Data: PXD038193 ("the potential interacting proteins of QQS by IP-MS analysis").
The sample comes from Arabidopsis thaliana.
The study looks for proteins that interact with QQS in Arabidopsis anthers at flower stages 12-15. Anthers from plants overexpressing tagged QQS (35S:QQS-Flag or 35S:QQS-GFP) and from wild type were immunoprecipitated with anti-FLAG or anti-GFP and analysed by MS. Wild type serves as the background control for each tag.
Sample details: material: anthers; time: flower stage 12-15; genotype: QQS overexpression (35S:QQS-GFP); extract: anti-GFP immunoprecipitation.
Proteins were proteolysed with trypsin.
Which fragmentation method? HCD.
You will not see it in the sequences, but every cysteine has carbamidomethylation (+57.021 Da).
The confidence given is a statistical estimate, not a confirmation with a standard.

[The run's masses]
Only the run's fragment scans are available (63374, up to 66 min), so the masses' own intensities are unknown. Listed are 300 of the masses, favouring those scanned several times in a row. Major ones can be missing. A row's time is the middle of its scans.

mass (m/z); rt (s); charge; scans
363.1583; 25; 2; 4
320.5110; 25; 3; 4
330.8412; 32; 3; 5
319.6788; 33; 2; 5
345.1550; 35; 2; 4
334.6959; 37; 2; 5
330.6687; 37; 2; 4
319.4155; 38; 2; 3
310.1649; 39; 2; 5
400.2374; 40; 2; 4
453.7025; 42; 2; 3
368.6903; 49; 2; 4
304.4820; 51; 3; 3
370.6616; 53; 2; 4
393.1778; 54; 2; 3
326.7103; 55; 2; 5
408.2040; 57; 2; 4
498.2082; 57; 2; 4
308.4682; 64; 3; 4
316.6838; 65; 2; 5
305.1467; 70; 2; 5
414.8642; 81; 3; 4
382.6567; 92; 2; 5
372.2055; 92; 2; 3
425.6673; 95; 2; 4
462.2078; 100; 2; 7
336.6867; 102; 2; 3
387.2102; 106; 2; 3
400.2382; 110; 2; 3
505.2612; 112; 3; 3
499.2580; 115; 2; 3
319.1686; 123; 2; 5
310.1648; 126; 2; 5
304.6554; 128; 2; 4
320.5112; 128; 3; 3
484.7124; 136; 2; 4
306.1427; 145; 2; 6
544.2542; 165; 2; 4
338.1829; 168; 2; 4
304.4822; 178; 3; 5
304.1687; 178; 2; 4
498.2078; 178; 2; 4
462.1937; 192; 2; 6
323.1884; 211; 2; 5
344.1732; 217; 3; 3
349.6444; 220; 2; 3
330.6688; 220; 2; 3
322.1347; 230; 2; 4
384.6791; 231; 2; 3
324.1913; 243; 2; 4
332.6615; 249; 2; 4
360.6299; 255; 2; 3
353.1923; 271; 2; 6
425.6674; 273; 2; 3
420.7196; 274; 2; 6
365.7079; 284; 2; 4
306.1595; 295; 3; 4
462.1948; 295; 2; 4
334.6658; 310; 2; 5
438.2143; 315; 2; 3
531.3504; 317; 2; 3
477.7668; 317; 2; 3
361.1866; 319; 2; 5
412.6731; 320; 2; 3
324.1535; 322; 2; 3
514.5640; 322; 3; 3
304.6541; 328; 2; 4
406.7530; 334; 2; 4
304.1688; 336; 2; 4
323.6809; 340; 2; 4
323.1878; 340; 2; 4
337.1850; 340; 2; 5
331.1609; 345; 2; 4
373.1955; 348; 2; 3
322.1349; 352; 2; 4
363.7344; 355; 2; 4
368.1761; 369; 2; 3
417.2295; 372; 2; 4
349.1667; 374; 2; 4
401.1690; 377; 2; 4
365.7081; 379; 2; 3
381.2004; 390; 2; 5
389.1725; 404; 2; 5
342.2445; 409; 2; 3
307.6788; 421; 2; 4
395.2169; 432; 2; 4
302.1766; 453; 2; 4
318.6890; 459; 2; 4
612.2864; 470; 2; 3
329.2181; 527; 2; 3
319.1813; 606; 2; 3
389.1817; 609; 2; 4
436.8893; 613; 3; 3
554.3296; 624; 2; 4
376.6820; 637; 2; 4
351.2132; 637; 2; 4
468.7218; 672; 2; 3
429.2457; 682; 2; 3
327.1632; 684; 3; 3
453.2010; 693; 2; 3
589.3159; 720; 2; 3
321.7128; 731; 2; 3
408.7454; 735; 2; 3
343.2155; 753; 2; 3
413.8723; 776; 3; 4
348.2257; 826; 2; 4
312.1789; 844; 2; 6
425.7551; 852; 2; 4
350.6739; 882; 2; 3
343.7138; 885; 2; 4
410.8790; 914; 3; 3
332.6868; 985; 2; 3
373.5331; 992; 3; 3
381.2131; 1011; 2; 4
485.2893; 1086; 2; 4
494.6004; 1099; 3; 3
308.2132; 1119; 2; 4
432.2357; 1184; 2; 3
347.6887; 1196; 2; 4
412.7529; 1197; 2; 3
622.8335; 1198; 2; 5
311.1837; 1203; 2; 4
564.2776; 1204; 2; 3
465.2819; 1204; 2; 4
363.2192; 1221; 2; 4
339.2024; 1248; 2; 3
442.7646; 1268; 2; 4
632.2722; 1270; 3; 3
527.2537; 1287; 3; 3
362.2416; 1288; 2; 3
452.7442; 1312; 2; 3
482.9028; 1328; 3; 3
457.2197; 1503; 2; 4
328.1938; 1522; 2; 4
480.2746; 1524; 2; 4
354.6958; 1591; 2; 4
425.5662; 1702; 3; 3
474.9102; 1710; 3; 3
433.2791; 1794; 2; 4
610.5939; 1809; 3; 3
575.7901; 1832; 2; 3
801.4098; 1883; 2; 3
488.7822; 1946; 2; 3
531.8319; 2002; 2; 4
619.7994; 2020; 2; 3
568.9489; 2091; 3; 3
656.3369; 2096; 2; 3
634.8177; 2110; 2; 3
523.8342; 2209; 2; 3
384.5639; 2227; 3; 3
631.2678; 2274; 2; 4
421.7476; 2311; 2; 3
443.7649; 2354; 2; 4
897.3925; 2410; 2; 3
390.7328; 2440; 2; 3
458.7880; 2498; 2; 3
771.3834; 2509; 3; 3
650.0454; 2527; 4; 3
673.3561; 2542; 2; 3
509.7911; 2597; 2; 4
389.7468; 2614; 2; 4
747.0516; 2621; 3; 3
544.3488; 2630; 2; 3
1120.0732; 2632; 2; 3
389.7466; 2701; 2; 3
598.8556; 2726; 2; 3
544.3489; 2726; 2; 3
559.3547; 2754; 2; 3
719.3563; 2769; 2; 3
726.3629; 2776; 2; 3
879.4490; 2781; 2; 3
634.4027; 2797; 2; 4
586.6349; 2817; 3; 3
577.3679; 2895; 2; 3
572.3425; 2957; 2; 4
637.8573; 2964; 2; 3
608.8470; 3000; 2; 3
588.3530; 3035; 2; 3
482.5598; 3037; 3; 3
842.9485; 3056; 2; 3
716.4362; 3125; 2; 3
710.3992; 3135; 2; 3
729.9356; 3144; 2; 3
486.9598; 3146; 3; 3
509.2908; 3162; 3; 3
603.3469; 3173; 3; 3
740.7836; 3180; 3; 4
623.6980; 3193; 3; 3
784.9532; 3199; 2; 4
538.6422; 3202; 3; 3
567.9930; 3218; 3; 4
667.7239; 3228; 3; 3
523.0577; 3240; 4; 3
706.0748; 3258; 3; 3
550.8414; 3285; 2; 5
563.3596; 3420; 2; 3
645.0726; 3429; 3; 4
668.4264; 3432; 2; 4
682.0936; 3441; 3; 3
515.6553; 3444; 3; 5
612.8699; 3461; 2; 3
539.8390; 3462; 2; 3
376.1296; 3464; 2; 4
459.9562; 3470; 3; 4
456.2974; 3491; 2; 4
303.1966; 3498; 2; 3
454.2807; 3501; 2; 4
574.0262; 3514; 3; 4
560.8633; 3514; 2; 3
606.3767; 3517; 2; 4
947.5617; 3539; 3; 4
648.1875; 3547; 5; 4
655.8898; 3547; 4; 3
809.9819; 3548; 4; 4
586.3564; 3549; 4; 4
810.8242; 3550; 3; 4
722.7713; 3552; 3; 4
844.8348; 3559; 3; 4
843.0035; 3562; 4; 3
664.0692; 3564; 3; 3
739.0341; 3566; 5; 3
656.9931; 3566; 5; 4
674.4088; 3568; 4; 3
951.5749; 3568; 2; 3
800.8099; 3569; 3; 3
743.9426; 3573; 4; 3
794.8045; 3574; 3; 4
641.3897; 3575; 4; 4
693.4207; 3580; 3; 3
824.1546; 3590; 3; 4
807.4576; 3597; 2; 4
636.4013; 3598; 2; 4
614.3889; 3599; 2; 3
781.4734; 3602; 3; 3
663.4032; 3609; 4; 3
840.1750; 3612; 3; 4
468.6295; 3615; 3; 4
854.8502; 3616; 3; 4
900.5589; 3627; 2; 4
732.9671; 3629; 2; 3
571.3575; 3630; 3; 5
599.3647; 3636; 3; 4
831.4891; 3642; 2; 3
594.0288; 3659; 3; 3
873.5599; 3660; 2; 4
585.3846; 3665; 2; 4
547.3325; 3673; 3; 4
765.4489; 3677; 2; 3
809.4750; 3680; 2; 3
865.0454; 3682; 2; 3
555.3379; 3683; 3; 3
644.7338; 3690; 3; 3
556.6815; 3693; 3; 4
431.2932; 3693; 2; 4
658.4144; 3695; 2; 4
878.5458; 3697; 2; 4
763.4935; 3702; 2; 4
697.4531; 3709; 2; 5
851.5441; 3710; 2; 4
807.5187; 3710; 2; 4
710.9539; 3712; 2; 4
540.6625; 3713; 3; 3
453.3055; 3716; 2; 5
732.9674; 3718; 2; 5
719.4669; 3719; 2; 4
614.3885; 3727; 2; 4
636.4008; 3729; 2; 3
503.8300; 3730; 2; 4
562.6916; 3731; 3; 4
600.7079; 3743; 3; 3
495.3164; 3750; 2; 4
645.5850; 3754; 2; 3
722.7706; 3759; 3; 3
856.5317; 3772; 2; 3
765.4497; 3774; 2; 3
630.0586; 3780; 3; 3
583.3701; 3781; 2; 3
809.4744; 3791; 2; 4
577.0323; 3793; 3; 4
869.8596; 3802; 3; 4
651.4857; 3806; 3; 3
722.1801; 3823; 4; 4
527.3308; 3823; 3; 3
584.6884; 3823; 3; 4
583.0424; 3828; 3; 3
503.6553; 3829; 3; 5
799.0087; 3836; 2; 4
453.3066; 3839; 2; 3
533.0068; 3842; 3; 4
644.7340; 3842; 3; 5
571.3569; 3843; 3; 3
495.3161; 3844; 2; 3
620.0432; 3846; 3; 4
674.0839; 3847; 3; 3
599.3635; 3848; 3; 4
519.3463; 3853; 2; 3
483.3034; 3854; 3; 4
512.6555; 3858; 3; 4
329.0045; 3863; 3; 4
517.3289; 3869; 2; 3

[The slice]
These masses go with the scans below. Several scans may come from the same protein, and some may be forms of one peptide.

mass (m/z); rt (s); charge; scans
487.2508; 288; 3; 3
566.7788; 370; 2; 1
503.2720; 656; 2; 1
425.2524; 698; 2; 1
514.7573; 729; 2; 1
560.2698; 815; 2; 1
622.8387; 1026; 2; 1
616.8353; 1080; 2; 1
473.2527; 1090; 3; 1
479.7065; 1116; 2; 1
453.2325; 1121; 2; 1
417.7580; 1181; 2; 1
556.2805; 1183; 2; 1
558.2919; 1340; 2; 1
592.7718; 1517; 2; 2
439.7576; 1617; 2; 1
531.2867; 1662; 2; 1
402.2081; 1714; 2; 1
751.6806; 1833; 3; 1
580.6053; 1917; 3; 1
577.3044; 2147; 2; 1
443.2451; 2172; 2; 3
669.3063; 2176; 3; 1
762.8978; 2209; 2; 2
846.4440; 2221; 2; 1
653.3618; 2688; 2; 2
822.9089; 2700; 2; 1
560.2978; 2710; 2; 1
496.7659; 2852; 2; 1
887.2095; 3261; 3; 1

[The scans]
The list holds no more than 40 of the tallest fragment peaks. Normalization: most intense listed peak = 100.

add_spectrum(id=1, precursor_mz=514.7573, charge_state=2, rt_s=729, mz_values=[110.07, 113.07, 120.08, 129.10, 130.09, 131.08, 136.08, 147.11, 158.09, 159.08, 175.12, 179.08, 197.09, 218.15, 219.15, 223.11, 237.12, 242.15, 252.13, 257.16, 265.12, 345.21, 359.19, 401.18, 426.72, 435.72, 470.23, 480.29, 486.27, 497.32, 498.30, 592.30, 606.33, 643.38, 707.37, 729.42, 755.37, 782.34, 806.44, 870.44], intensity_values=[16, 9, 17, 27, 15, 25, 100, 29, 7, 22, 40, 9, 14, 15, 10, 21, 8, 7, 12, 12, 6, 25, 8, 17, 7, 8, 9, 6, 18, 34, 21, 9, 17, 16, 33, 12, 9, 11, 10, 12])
Assignment: ASYTM(+15.99)QLAK, 99%
Source protein: Elongation factor G, chloroplastic (CPEFG, Q9SI75)
Fragment assignments: {"129.10": "y1-18", "130.09": "y1-17", "131.08": "a2", "136.08": "imm Y", "147.11": "y1", "159.08": "b2", "218.15": "y2", "237.12": "internal-YT-28", "242.15": "internal-QL", "265.12": "internal-YT", "426.72": "y7-18^2", "435.72": "y7^2", "470.23": "y8-18^2", "606.33": "y5", "643.38": "y6-64", "707.37": "y6", "806.44": "y7-64", "870.44": "y7"}

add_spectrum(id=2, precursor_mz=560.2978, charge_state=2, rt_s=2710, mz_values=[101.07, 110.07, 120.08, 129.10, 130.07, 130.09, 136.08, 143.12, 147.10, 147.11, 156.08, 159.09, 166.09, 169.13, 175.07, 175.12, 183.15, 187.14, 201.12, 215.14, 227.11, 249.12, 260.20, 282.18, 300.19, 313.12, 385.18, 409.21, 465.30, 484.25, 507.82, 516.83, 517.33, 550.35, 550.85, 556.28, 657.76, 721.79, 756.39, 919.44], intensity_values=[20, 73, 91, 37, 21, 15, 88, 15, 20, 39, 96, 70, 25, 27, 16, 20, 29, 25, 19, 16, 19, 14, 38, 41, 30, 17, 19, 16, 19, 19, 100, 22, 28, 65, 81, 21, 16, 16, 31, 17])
Assignment: LAGPQLVQM(+15.99)F, 40%
Source protein: 26S proteasome regulatory subunit 6A homolog A (RPT5A, Q9SEI2) (or a close relative), if the peptide is right
Fragment assignments: {"101.07": "imm Q", "120.08": "imm F", "166.09": "y1", "249.12": "y2-64", "313.12": "y2"}

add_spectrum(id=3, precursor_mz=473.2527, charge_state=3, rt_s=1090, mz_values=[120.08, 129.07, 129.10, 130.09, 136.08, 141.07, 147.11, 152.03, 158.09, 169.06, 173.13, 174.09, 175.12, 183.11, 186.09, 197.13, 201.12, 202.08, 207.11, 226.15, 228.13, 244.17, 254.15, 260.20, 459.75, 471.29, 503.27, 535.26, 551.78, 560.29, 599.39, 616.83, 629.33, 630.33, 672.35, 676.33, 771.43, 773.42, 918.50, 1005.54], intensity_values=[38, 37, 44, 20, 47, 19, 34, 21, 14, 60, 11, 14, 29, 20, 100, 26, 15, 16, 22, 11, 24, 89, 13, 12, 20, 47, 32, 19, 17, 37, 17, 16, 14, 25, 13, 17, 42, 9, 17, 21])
Assignment: GQINSFGDKPGGLK, 99%
Source protein: Elongation factor G, chloroplastic (CPEFG, Q9SI75)
Fragment assignments: {"120.08": "imm F", "129.10": "y1-18", "130.09": "y1-17", "147.11": "y1", "158.09": "a2", "169.06": "b2-17", "174.09": "internal-NS-28", "186.09": "b2", "202.08": "internal-NS", "226.15": "internal-KP", "228.13": "internal-IN", "260.20": "y2", "459.75": "y9^2", "471.29": "y5", "503.27": "y10^2", "551.78": "y11-17^2", "560.29": "y11^2", "599.39": "y6", "616.83": "y12^2", "672.35": "y13-17^2", "771.43": "y8", "918.50": "y9", "1005.54": "y10"}

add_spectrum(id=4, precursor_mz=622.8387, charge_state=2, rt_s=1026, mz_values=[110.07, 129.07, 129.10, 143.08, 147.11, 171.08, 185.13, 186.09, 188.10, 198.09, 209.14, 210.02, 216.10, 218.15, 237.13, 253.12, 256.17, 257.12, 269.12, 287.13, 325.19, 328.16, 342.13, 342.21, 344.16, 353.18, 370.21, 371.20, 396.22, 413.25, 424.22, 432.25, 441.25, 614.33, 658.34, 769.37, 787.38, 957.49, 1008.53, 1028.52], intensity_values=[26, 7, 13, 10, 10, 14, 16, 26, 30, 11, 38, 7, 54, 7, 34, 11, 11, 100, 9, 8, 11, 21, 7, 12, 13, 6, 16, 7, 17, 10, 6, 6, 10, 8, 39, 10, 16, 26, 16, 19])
Assignment: HVTYLIEQNK, 50%
Source protein: Large ribosomal subunit protein eL8z (RPL7AA, P49692) (or a close relative), if the peptide is right
Fragment assignments: {"110.07": "imm H", "129.10": "y1-18", "147.11": "y1", "209.14": "a2", "237.13": "b2", "371.20": "y3-18", "614.33": "b5", "1008.53": "y8"}

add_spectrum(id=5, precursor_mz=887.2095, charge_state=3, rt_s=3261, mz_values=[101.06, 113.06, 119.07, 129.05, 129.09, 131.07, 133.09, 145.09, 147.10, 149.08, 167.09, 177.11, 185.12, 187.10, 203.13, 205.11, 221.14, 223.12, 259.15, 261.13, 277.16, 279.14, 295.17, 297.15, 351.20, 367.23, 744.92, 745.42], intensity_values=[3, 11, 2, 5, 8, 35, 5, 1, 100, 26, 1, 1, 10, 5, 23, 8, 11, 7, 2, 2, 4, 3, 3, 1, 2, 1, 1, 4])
Assignment: not identified

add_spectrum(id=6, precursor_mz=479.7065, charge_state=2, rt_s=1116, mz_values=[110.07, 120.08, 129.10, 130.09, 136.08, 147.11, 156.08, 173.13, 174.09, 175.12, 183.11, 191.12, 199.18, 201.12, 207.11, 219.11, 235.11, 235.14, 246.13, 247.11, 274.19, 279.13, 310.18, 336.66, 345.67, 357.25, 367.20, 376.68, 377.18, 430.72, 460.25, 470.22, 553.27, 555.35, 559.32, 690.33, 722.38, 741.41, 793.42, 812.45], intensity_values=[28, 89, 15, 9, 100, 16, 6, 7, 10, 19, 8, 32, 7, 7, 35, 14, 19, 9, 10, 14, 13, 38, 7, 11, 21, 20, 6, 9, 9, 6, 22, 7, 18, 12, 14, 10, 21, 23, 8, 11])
Assignment: no peptide assigned

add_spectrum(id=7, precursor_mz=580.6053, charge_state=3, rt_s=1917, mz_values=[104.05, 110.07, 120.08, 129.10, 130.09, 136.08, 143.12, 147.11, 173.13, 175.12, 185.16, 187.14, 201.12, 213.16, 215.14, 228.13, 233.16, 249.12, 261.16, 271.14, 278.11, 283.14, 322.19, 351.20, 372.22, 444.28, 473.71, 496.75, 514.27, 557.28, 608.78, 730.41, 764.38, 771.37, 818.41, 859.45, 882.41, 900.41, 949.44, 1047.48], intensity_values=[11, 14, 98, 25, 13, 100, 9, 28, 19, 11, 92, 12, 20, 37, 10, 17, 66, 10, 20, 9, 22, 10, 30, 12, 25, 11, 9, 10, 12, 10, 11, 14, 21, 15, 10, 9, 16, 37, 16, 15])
Assignment: GGYFVGNVGPAHM(+15.99)DFR, 90%
Source protein: Alkaline/neutral invertase CINV1 (CINV1, Q9LQF2)
Fragment assignments: {"104.05": "imm M", "110.07": "imm H", "120.08": "imm F", "136.08": "imm Y", "175.12": "y1", "271.14": "internal-VGN", "278.11": "b3", "322.19": "y2", "473.71": "y8^2", "608.78": "y11^2"}
Likely also present: LFEQEYGFK/2 at m/z 580.79, with y1 147.11, b2 261.16, y3 351.20, y4 514.27, y6 771.37, y7 900.41, y8 1047.48

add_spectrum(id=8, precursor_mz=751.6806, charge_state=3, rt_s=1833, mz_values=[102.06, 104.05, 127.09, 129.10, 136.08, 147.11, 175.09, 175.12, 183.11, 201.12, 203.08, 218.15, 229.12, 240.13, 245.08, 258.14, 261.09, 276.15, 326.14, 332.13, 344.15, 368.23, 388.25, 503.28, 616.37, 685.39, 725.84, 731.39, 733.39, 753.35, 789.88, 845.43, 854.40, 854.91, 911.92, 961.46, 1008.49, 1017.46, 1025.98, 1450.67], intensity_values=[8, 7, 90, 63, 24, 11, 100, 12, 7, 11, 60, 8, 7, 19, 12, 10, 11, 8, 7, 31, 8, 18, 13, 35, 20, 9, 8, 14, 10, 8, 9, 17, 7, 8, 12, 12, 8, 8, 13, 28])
Assignment: AMEVDEKPTEDYNDIGGLEK, 99%
Source protein: 26S proteasome regulatory subunit 6A homolog A (RPT5A, Q9SEI2) (or a close relative)
Fragment assignments: {"102.06": "imm E", "104.05": "imm M", "129.10": "y1-18", "136.08": "imm Y", "147.11": "y1", "175.09": "a2", "201.12": "internal-EV-28", "203.08": "b2", "229.12": "internal-EV", "245.08": "internal-DE", "258.14": "y2-18", "261.09": "internal-ME", "276.15": "y2", "326.14": "internal-EVD-18", "332.13": "b3", "344.15": "internal-EVD", "503.28": "y5", "616.37": "y6", "725.84": "y13^2", "731.39": "y7", "789.88": "y14^2", "845.43": "y8", "854.40": "y15^2", "854.91": "y15^2 M+1", "911.92": "y16^2", "961.46": "y17^2", "1008.49": "y9", "1017.46": "y18-17^2", "1025.98": "y18^2", "1450.67": "y13"}

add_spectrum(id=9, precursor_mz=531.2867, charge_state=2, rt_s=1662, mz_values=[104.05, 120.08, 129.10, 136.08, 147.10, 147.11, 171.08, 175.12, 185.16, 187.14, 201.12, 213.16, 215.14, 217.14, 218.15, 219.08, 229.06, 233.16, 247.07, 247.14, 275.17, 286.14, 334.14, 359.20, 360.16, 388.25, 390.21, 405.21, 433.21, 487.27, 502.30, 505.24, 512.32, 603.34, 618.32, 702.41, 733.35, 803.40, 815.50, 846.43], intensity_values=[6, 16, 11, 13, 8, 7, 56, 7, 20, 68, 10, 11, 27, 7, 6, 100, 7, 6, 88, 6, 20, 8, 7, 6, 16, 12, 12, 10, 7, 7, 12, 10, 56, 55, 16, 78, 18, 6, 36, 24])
Assignment: DMIVTNLGAK, 99%
Source protein: Elongation factor G, chloroplastic (CPEFG, Q9SI75)
Fragment assignments: {"104.05": "imm M", "129.10": "y1-18", "147.11": "y1", "185.16": "internal-IV-28", "201.12": "y2-17", "213.16": "internal-IV", "218.15": "y2", "219.08": "a2", "229.06": "b2-18", "247.07": "b2", "275.17": "y3", "360.16": "b3", "388.25": "y4", "502.30": "y5", "603.34": "y6", "702.41": "y7", "815.50": "y8"}

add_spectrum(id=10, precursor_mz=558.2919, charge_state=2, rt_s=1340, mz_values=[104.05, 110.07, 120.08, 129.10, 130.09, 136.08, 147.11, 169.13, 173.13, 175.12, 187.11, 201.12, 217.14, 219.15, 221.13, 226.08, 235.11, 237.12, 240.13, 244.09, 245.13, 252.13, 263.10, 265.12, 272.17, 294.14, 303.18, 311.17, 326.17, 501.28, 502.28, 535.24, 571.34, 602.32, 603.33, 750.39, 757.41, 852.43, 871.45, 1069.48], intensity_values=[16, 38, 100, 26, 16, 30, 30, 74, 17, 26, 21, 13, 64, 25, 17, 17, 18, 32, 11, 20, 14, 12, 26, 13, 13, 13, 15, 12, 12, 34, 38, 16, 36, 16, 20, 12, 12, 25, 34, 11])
Assignment: LMNGEPDIVK, 85%
Source protein: Alkaline/neutral invertase CINV1 (CINV1, Q9LQF2) (or a close relative)
Fragment assignments: {"104.05": "imm M", "129.10": "y1-18", "130.09": "y1-17", "147.11": "y1", "217.14": "a2", "245.13": "b2", "326.17": "internal-PDI", "571.34": "y5", "757.41": "y7", "871.45": "y8"}

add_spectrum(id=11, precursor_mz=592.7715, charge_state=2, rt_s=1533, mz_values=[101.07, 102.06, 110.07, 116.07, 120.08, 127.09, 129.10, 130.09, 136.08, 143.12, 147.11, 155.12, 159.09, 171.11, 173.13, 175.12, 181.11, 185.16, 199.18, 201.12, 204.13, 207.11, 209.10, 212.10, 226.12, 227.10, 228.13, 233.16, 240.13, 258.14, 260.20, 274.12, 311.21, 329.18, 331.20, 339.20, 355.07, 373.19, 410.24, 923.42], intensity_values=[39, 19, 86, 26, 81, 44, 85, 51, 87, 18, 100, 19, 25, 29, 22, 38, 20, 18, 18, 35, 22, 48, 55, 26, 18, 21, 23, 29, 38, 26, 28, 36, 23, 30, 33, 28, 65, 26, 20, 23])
Assignment: not identified

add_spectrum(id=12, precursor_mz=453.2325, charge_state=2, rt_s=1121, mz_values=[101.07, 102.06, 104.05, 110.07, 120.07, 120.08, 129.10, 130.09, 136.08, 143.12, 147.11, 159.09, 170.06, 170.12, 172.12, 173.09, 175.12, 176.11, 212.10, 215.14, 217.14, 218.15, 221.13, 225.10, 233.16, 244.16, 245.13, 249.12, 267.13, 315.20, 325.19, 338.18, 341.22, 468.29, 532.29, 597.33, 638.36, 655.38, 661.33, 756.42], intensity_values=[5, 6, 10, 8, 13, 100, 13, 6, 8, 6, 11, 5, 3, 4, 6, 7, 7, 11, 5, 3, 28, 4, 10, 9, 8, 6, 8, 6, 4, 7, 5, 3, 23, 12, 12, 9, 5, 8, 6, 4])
Assignment: MLEPIM(+15.99)R, 95%
Source protein: Elongation factor G, chloroplastic (CPEFG, Q9SI75)
Fragment assignments: {"102.06": "imm E", "104.05": "imm M", "175.12": "y1", "217.14": "a2", "245.13": "b2", "468.29": "y4-64", "532.29": "y4", "597.33": "y5-64", "661.33": "y5", "756.42": "y6-18"}

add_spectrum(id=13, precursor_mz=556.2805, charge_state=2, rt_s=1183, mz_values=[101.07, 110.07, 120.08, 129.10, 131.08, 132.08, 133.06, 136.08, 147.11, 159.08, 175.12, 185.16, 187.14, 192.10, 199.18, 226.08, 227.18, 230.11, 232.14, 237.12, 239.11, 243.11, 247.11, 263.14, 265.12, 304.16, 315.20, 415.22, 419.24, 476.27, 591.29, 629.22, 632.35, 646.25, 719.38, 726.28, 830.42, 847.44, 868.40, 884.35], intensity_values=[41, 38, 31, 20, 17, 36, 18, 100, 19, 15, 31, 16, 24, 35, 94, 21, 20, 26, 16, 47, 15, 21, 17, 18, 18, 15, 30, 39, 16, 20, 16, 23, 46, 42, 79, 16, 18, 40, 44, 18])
Assignment: YTQSGGVRPF, 99%
Source protein: Proteasome subunit alpha type-7-A (PAD1, P30186) (or a close relative)
Fragment assignments: {"101.07": "imm Q", "120.08": "imm F", "136.08": "imm Y", "237.12": "a2", "247.11": "b2-18", "263.14": "y2", "265.12": "b2", "415.22": "y8-18^2", "419.24": "y3", "632.35": "y6", "719.38": "y7", "830.42": "y8-17", "847.44": "y8"}

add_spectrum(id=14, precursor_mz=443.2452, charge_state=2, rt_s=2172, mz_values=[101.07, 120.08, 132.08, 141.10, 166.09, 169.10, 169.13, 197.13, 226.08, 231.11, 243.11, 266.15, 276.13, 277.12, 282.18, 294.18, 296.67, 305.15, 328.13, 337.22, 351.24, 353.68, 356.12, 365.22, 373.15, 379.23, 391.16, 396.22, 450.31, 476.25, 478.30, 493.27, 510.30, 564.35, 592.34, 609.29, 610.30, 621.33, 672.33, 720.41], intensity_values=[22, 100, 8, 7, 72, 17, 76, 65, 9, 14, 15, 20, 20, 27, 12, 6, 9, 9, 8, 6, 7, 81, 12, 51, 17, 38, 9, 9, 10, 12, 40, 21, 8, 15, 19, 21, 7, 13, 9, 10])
Assignment: VPPALNQF, 98%
Source protein: Large ribosomal subunit protein eL8z (RPL7AA, P49692) (or a close relative)
Fragment assignments: {"101.07": "imm Q", "120.08": "imm F", "141.10": "internal-PA-28", "166.09": "y1", "169.10": "internal-PA", "169.13": "a2", "197.13": "b2", "243.11": "internal-NQ", "266.15": "internal-PPA", "276.13": "y2-18", "277.12": "y2-17", "282.18": "internal-PAL", "294.18": "b3", "337.22": "a4", "365.22": "b4", "379.23": "internal-PPAL", "391.16": "y3-17", "450.31": "a5", "478.30": "b5", "493.27": "internal-PPALN", "564.35": "a6", "592.34": "b6", "621.33": "internal-PPALNQ", "672.33": "y6-17", "720.41": "b7"}

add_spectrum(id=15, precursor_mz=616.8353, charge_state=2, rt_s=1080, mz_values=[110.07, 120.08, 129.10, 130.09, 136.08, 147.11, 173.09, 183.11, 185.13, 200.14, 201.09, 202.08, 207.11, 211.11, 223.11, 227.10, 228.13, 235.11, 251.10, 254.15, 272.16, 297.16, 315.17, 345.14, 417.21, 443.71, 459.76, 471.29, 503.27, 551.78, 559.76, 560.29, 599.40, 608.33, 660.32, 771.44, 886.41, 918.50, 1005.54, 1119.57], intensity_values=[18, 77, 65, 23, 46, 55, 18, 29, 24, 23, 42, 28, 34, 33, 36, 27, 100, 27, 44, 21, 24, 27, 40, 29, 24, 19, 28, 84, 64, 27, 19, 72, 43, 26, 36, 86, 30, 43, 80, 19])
Relative to scan 3, this peptide measures about 185.08 Da lighter. Shared peaks include that scan's y1, y5, y8, y9, y9^2, y10, y10^2 and y11^2.
Assignment: INSFGDKPGGLK, 99%
Source protein: Elongation factor G, chloroplastic (CPEFG, Q9SI75)
Fragment assignments: {"120.08": "imm F", "129.10": "y1-18", "130.09": "y1-17", "147.11": "y1", "200.14": "a2", "202.08": "internal-NS", "207.11": "internal-SF-28", "211.11": "b2-17", "228.13": "b2", "235.11": "internal-SF", "297.16": "b3-18", "315.17": "b3", "459.76": "y9^2", "471.29": "y5", "503.27": "y10^2", "551.78": "y11-17^2", "560.29": "y11^2", "608.33": "precursor-17^2", "771.44": "y8", "918.50": "y9", "1005.54": "y10", "1119.57": "y11"}

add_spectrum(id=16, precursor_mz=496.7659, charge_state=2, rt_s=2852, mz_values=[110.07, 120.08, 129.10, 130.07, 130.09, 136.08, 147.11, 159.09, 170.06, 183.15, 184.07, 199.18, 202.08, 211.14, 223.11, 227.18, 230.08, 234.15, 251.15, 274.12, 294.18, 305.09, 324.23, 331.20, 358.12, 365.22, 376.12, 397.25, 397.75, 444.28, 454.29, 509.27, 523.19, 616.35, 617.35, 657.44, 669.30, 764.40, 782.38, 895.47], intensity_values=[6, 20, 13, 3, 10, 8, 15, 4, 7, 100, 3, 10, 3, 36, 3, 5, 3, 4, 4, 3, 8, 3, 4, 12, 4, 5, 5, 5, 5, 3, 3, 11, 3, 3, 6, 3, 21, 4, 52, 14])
Assignment: PILCGSAFK, 99%
Source protein: Elongation factor G, chloroplastic (CPEFG, Q9SI75)
Fragment assignments: {"120.08": "imm F", "129.10": "y1-18", "130.09": "y1-17", "147.11": "y1", "183.15": "a2", "199.18": "internal-IL-28", "211.14": "b2", "227.18": "internal-IL", "274.12": "internal-LC", "294.18": "y2", "305.09": "internal-CGS", "324.23": "b3", "365.22": "y3", "509.27": "y5", "669.30": "y6", "782.38": "y7", "895.47": "y8"}

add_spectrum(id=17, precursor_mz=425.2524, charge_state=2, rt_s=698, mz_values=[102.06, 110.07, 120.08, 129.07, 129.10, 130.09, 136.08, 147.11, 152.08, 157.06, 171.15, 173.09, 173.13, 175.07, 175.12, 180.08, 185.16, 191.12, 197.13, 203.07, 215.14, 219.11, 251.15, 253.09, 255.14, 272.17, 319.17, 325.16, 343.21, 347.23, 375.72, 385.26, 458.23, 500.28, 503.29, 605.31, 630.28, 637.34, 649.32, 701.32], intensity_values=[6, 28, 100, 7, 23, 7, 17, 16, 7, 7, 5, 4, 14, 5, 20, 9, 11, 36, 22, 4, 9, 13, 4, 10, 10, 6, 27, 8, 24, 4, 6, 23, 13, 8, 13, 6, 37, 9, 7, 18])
Assignment: VLHDPIR, 98%
Source protein: Alkaline/neutral invertase CINV1 (CINV1, Q9LQF2)
Fragment assignments: {"110.07": "imm H", "175.12": "y1", "185.16": "a2", "319.17": "y5^2", "375.72": "y6^2", "385.26": "y3", "500.28": "y4", "637.34": "y5"}

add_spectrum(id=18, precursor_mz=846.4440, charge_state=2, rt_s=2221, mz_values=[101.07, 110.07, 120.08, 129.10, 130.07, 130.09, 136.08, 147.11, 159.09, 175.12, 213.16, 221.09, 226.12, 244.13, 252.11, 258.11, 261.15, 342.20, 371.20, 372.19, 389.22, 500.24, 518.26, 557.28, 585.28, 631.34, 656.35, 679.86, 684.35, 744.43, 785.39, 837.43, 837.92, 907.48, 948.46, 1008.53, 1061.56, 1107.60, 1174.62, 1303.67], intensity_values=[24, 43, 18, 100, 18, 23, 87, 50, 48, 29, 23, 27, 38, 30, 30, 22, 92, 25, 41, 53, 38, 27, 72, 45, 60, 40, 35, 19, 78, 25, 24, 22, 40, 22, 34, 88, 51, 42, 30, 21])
Assignment: YGLNHVTYLIEQNK, 99%
Source protein: Large ribosomal subunit protein eL8z (RPL7AA, P49692) (or a close relative)
Fragment assignments: {"101.07": "imm Q", "110.07": "imm H", "129.10": "y1-18", "130.09": "y1-17", "136.08": "imm Y", "147.11": "y1", "221.09": "b2", "244.13": "y2-17", "252.11": "internal-NH", "258.11": "internal-EQ", "261.15": "y2", "372.19": "y3-17", "389.22": "y3", "500.24": "y4-18", "518.26": "y4", "557.28": "a5", "585.28": "b5", "631.34": "y5", "656.35": "a6", "679.86": "y11^2", "684.35": "b6", "744.43": "y6", "785.39": "b7", "837.43": "precursor-18^2", "837.92": "precursor-17^2", "907.48": "y7", "948.46": "b8", "1008.53": "y8", "1107.60": "y9", "1174.62": "b10", "1303.67": "b11"}

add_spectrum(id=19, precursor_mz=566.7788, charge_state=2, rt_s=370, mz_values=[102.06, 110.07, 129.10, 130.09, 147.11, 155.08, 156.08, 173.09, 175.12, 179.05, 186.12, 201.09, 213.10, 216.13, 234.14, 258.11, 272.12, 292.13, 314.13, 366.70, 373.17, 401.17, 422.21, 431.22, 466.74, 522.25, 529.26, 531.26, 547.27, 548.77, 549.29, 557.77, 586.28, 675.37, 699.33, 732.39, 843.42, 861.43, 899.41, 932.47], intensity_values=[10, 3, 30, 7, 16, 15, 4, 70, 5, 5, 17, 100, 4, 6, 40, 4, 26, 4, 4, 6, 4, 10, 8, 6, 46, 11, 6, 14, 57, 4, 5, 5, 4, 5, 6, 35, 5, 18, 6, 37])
Assignment: AEAEGKPSESK, 99%
Source protein: Large ribosomal subunit protein eL8z (RPL7AA, P49692)
Fragment assignments: {"102.06": "imm E", "129.10": "y1-18", "130.09": "y1-17", "147.11": "y1", "173.09": "a2", "186.12": "internal-GK", "201.09": "b2", "216.13": "y2-18", "234.14": "y2", "258.11": "internal-AEG", "272.12": "b3", "314.13": "internal-PSE", "366.70": "y7^2", "373.17": "a4", "401.17": "b4", "422.21": "y8-18^2", "431.22": "y8^2", "466.74": "y9^2", "522.25": "y10-18^2", "529.26": "y5-18", "531.26": "y10^2", "547.27": "y5", "557.77": "precursor-18^2", "586.28": "b6", "675.37": "y6", "732.39": "y7", "843.42": "y8-18", "861.43": "y8", "899.41": "b9", "932.47": "y9"}

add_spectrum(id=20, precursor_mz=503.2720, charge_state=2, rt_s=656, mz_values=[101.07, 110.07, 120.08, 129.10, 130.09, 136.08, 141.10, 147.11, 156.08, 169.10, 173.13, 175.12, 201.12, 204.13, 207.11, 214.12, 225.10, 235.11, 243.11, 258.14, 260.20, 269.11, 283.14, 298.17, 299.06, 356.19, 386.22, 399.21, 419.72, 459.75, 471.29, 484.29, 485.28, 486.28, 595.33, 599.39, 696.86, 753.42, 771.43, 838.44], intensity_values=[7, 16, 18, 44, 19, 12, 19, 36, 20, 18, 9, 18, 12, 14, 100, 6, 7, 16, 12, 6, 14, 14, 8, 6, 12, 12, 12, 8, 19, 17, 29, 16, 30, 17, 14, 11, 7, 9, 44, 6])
Compared with scan 15, the neutral mass is about 227.13 Da lighter. Recurring here: that scan's y1, y5, y8 and y9^2.
Assignment: SFGDKPGGLK, 99%
Source protein: Elongation factor G, chloroplastic (CPEFG, Q9SI75)
Fragment assignments: {"120.08": "imm F", "129.10": "y1-18", "130.09": "y1-17", "147.11": "y1", "207.11": "a2", "235.11": "b2", "260.20": "y2", "386.22": "y8^2", "459.75": "y9^2", "471.29": "y5", "599.39": "y6", "771.43": "y8"}

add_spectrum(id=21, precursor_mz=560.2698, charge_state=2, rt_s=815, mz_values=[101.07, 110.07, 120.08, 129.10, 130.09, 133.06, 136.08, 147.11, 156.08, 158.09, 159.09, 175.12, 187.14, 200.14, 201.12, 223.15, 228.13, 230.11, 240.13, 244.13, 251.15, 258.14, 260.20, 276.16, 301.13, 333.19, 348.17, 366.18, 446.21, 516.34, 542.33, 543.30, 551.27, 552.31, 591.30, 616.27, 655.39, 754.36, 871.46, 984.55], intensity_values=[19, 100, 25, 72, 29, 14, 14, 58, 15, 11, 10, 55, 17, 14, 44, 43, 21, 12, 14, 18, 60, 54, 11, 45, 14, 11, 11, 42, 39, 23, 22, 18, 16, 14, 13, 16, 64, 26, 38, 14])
Assignment: DIHYTVDEK, 99%
Source protein: Protein translocase subunit SECA1, chloroplastic (SECA1, Q9SYI0)
Fragment assignments: {"110.07": "imm H", "129.10": "y1-18", "130.09": "y1-17", "136.08": "imm Y", "147.11": "y1", "201.12": "a2", "223.15": "internal-IH-28", "251.15": "internal-IH", "258.14": "y2-18", "276.16": "y2", "301.13": "internal-HY", "348.17": "b3-18", "366.18": "b3", "446.21": "y7^2", "591.30": "y5", "754.36": "y6"}

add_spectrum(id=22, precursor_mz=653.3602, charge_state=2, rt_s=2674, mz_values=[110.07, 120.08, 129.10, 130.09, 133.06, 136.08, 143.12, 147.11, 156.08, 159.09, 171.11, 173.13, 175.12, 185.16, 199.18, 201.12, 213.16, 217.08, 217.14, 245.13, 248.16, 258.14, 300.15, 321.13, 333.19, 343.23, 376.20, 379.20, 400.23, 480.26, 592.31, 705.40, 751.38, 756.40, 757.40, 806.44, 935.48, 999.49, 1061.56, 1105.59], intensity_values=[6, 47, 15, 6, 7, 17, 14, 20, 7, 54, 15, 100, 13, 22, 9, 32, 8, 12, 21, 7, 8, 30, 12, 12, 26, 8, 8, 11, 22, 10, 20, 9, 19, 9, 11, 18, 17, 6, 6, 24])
Assignment: not identified

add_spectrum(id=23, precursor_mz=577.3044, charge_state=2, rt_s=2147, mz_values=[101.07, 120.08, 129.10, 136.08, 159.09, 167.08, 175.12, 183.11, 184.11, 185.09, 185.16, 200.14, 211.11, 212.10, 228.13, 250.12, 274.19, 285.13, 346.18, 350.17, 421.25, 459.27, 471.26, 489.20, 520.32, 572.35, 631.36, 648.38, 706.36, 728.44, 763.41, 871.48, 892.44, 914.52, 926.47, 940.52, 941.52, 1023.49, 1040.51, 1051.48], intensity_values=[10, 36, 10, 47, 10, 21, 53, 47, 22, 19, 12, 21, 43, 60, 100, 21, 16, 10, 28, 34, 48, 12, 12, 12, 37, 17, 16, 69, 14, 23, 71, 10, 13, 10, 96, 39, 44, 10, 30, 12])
Assignment: LNYDQVFVR, 99%
Source protein: Alkaline/neutral invertase CINV1 (CINV1, Q9LQF2) (or a close relative)
Fragment assignments: {"101.07": "imm Q", "120.08": "imm F", "136.08": "imm Y", "175.12": "y1", "200.14": "a2", "211.11": "b2-17", "228.13": "b2", "274.19": "y2", "421.25": "y3", "489.20": "b4-17", "520.32": "y4", "631.36": "y5-17", "648.38": "y5", "763.41": "y6", "926.47": "y7", "1023.49": "y8-17", "1040.51": "y8"}

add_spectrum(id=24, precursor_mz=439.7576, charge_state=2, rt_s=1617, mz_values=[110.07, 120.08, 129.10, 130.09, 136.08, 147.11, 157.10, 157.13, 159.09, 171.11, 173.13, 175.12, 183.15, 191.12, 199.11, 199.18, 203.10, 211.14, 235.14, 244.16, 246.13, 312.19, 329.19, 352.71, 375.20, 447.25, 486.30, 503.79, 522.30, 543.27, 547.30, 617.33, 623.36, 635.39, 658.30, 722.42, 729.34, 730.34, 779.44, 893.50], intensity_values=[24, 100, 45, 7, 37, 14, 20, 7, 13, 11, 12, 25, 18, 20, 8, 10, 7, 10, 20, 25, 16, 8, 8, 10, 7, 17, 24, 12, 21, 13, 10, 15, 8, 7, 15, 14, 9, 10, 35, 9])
Assignment: VGSLTFVR, 99%
Source protein: Elongation factor G, chloroplastic (CPEFG, Q9SI75)
Fragment assignments: {"120.08": "imm F", "129.10": "a2", "157.10": "b2", "175.12": "y1", "352.71": "y6-18^2", "522.30": "y4", "635.39": "y5", "722.42": "y6", "779.44": "y7"}

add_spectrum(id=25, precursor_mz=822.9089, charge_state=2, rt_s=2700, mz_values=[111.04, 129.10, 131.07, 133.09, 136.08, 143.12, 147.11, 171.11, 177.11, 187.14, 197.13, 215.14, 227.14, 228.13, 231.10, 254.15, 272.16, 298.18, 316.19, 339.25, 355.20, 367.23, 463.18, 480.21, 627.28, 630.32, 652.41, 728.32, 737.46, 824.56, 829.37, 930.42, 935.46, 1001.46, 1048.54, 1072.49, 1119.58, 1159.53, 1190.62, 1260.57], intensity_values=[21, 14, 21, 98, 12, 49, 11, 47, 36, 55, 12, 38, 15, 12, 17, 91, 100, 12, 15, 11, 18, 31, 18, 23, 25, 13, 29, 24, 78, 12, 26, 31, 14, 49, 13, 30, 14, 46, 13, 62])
Assignment: GITITSAATTTFW(+31.99)DK, 90%
Source protein: Elongation factor G, chloroplastic (CPEFG, Q9SI75)
Fragment assignments: {"129.10": "y1-18", "143.12": "a2", "147.11": "y1", "171.11": "b2", "187.14": "internal-IT-28", "197.13": "internal-IT-18", "215.14": "internal-IT", "254.15": "b3-18", "272.16": "b3", "298.18": "internal-TIT-18", "316.19": "internal-TIT", "367.23": "b4-18", "463.18": "y3-17", "480.21": "y3", "627.28": "y4", "728.32": "y5", "829.37": "y6", "930.42": "y7", "1001.46": "y8", "1072.49": "y9", "1159.53": "y10", "1260.57": "y11"}

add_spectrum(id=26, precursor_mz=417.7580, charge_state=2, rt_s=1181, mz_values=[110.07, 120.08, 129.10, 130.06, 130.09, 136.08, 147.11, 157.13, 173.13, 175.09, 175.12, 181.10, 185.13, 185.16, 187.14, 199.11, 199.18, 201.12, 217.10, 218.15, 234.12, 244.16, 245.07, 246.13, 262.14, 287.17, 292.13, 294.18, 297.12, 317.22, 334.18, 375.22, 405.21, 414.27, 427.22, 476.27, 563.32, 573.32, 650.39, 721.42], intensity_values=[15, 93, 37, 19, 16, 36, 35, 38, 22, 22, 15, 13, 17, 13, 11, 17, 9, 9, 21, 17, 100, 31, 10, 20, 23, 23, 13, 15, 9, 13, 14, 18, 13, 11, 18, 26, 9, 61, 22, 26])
Assignment: IAGYLVAK, 99%
Source protein: Alkaline/neutral invertase CINV1 (CINV1, Q9LQF2) (or a close relative)
Fragment assignments: {"129.10": "y1-18", "130.09": "y1-17", "136.08": "imm Y", "147.11": "y1", "157.13": "a2", "185.13": "b2", "201.12": "y2-17", "218.15": "y2", "292.13": "internal-AGY", "317.22": "y3", "334.18": "internal-GYL", "405.21": "b4", "650.39": "y6", "721.42": "y7"}

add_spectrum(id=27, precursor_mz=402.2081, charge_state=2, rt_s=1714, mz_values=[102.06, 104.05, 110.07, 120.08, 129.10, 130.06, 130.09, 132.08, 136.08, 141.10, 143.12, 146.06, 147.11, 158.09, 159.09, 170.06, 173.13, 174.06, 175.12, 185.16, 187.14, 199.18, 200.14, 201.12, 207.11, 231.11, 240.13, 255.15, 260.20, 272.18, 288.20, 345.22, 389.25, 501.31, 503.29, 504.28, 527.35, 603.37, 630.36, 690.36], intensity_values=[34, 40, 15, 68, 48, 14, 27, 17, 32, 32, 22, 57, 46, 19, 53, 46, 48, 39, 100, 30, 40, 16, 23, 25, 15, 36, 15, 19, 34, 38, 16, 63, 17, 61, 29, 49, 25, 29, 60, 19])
Assignment: (+42.01)-MEGVGLR, 99%
Source protein: Alkaline/neutral invertase CINV1 (CINV1, Q9LQF2)
Fragment assignments: {"102.06": "imm E", "104.05": "imm M", "146.06": "a1", "158.09": "y1-17", "174.06": "b1", "175.12": "y1", "288.20": "y2", "345.22": "y3", "501.31": "y5", "630.36": "y6"}

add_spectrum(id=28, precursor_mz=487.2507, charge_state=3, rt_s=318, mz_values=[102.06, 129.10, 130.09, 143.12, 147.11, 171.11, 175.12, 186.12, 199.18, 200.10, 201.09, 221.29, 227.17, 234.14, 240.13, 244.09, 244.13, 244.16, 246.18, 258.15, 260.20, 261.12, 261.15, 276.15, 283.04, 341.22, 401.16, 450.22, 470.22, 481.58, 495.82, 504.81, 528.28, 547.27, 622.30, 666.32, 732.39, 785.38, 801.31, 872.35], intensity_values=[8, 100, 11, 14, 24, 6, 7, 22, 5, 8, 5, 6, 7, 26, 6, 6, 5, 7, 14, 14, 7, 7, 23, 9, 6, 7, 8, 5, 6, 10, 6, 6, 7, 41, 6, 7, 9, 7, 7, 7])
Compared with scan 19, this peptide measures about 327.19 Da heavier. Shared peaks include scan 19's y1, y2, y5 and y7. Moved by the same mass: that scan's b2 to 528.28 (b5 here).
Assignment: KAQAEAEGKPSESK, 99%
Source protein: Large ribosomal subunit protein eL8z (RPL7AA, P49692)
Fragment assignments: {"102.06": "imm E", "129.10": "y1-18", "130.09": "y1-17", "147.11": "y1", "234.14": "y2", "450.22": "y4", "481.58": "precursor-17^3", "528.28": "b5", "547.27": "y5", "622.30": "y12-17^2", "666.32": "y13^2", "732.39": "y7", "785.38": "b8"}

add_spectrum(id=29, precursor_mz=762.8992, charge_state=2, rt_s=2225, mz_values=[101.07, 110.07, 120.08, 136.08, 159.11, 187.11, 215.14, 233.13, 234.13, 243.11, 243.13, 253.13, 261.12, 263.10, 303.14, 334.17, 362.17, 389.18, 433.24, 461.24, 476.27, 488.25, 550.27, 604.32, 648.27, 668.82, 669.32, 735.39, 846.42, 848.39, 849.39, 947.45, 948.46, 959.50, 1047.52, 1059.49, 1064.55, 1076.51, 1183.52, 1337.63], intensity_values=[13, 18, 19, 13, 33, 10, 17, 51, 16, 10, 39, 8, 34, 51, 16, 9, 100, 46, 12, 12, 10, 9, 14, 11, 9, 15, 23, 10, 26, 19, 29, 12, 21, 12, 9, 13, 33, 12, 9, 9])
Assignment: FDVVPQHIQNQLS, 35%
Source protein: Elongation factor G, chloroplastic (CPEFG, Q9SI75), if the peptide is right
Fragment assignments: {"101.07": "imm Q", "110.07": "imm H", "120.08": "imm F", "263.10": "b2", "334.17": "a3", "362.17": "b3", "433.24": "a4", "461.24": "b4", "476.27": "internal-PQHI", "604.32": "internal-PQHIQ", "669.32": "b6-17", "1047.52": "b9-17", "1064.55": "b9"}

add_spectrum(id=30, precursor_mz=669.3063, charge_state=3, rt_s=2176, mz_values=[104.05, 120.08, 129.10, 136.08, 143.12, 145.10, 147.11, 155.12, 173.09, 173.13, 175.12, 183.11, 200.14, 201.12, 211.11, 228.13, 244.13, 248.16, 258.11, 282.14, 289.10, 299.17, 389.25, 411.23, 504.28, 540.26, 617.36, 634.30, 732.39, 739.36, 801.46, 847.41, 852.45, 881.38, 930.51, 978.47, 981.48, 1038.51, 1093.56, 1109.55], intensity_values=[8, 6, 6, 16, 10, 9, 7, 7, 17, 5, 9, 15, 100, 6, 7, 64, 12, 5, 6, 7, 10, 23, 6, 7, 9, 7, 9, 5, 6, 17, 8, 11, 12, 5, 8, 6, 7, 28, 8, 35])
Assignment: AVGSHCSLSEMDDLDLTR, 90%
Source protein: Alkaline/neutral invertase CINV1 (CINV1, Q9LQF2)
Fragment assignments: {"104.05": "imm M", "143.12": "a2", "173.13": "internal-SL-28", "175.12": "y1", "183.11": "internal-SL-18", "200.14": "a3", "201.12": "internal-SL", "228.13": "b3", "244.13": "y4-17^2", "389.25": "y3", "504.28": "y4", "617.36": "y5", "732.39": "y6", "847.41": "y7"}

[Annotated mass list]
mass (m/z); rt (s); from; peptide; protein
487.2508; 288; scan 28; KAQAEAEGKPSESK; RPL7AA
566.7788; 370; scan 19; AEAEGKPSESK; RPL7AA
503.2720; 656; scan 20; SFGDKPGGLK; CPEFG
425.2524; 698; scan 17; VLHDPIR; CINV1
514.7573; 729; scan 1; ASYTM(+15.99)QLAK; CPEFG
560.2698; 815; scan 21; DIHYTVDEK; SECA1
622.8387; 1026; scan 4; HVTYLIEQNK (uncertain); RPL7AA (or a close relative), if the peptide is right
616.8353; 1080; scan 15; INSFGDKPGGLK; CPEFG
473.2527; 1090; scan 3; GQINSFGDKPGGLK; CPEFG
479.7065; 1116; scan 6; unassigned; -
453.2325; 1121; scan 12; MLEPIM(+15.99)R; CPEFG
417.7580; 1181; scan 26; IAGYLVAK; CINV1 (or a close relative)
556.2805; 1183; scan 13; YTQSGGVRPF; PAD1 (or a close relative)
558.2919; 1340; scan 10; LMNGEPDIVK; CINV1 (or a close relative)
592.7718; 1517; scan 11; unassigned; -
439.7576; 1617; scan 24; VGSLTFVR; CPEFG
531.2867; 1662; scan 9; DMIVTNLGAK; CPEFG
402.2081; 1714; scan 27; (+42.01)-MEGVGLR; CINV1
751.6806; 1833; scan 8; AMEVDEKPTEDYNDIGGLEK; RPT5A (or a close relative)
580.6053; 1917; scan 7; GGYFVGNVGPAHM(+15.99)DFR; CINV1
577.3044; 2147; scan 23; LNYDQVFVR; CINV1 (or a close relative)
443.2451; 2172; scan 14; VPPALNQF; RPL7AA (or a close relative)
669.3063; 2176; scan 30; AVGSHCSLSEMDDLDLTR; CINV1
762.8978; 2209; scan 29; FDVVPQHIQNQLS (only a guess); CPEFG, if the peptide is right
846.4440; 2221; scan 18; YGLNHVTYLIEQNK; RPL7AA (or a close relative)
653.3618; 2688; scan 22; unassigned; -
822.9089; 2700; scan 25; GITITSAATTTFW(+31.99)DK; CPEFG
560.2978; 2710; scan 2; LAGPQLVQM(+15.99)F (only a guess); RPT5A (or a close relative), if the peptide is right
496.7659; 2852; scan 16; PILCGSAFK; CPEFG
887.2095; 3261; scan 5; unassigned; -

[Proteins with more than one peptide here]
- Scans 1, 3, 9, 12, 15, 16, 20, 24 and 25: 9 peptides of Elongation factor G, chloroplastic (CPEFG, Q9SI75). These scans cover residues 146-160, 235-244, 342-350, 409-416, 687-693, 715-728 and 754-762 of its 783 residues. Scan 29 may belong here too.
- Scans 7, 10, 17, 23, 26, 27 and 30: 7 peptides of Alkaline/neutral invertase CINV1 (CINV1, Q9LQF2). These scans cover residues 1-25, 118-126, 136-145, 177-183, 363-378 and 511-518 of its 551 residues. 3 of the peptides could also come from a close relative.
- Scans 14, 18, 19 and 28: 4 peptides of Large ribosomal subunit protein eL8z (RPL7AA, P49692). These scans cover residues 68-75, 109-122 and 129-142 of its 257 residues. 2 of the peptides could also come from a close relative. Scan 4 may belong here too.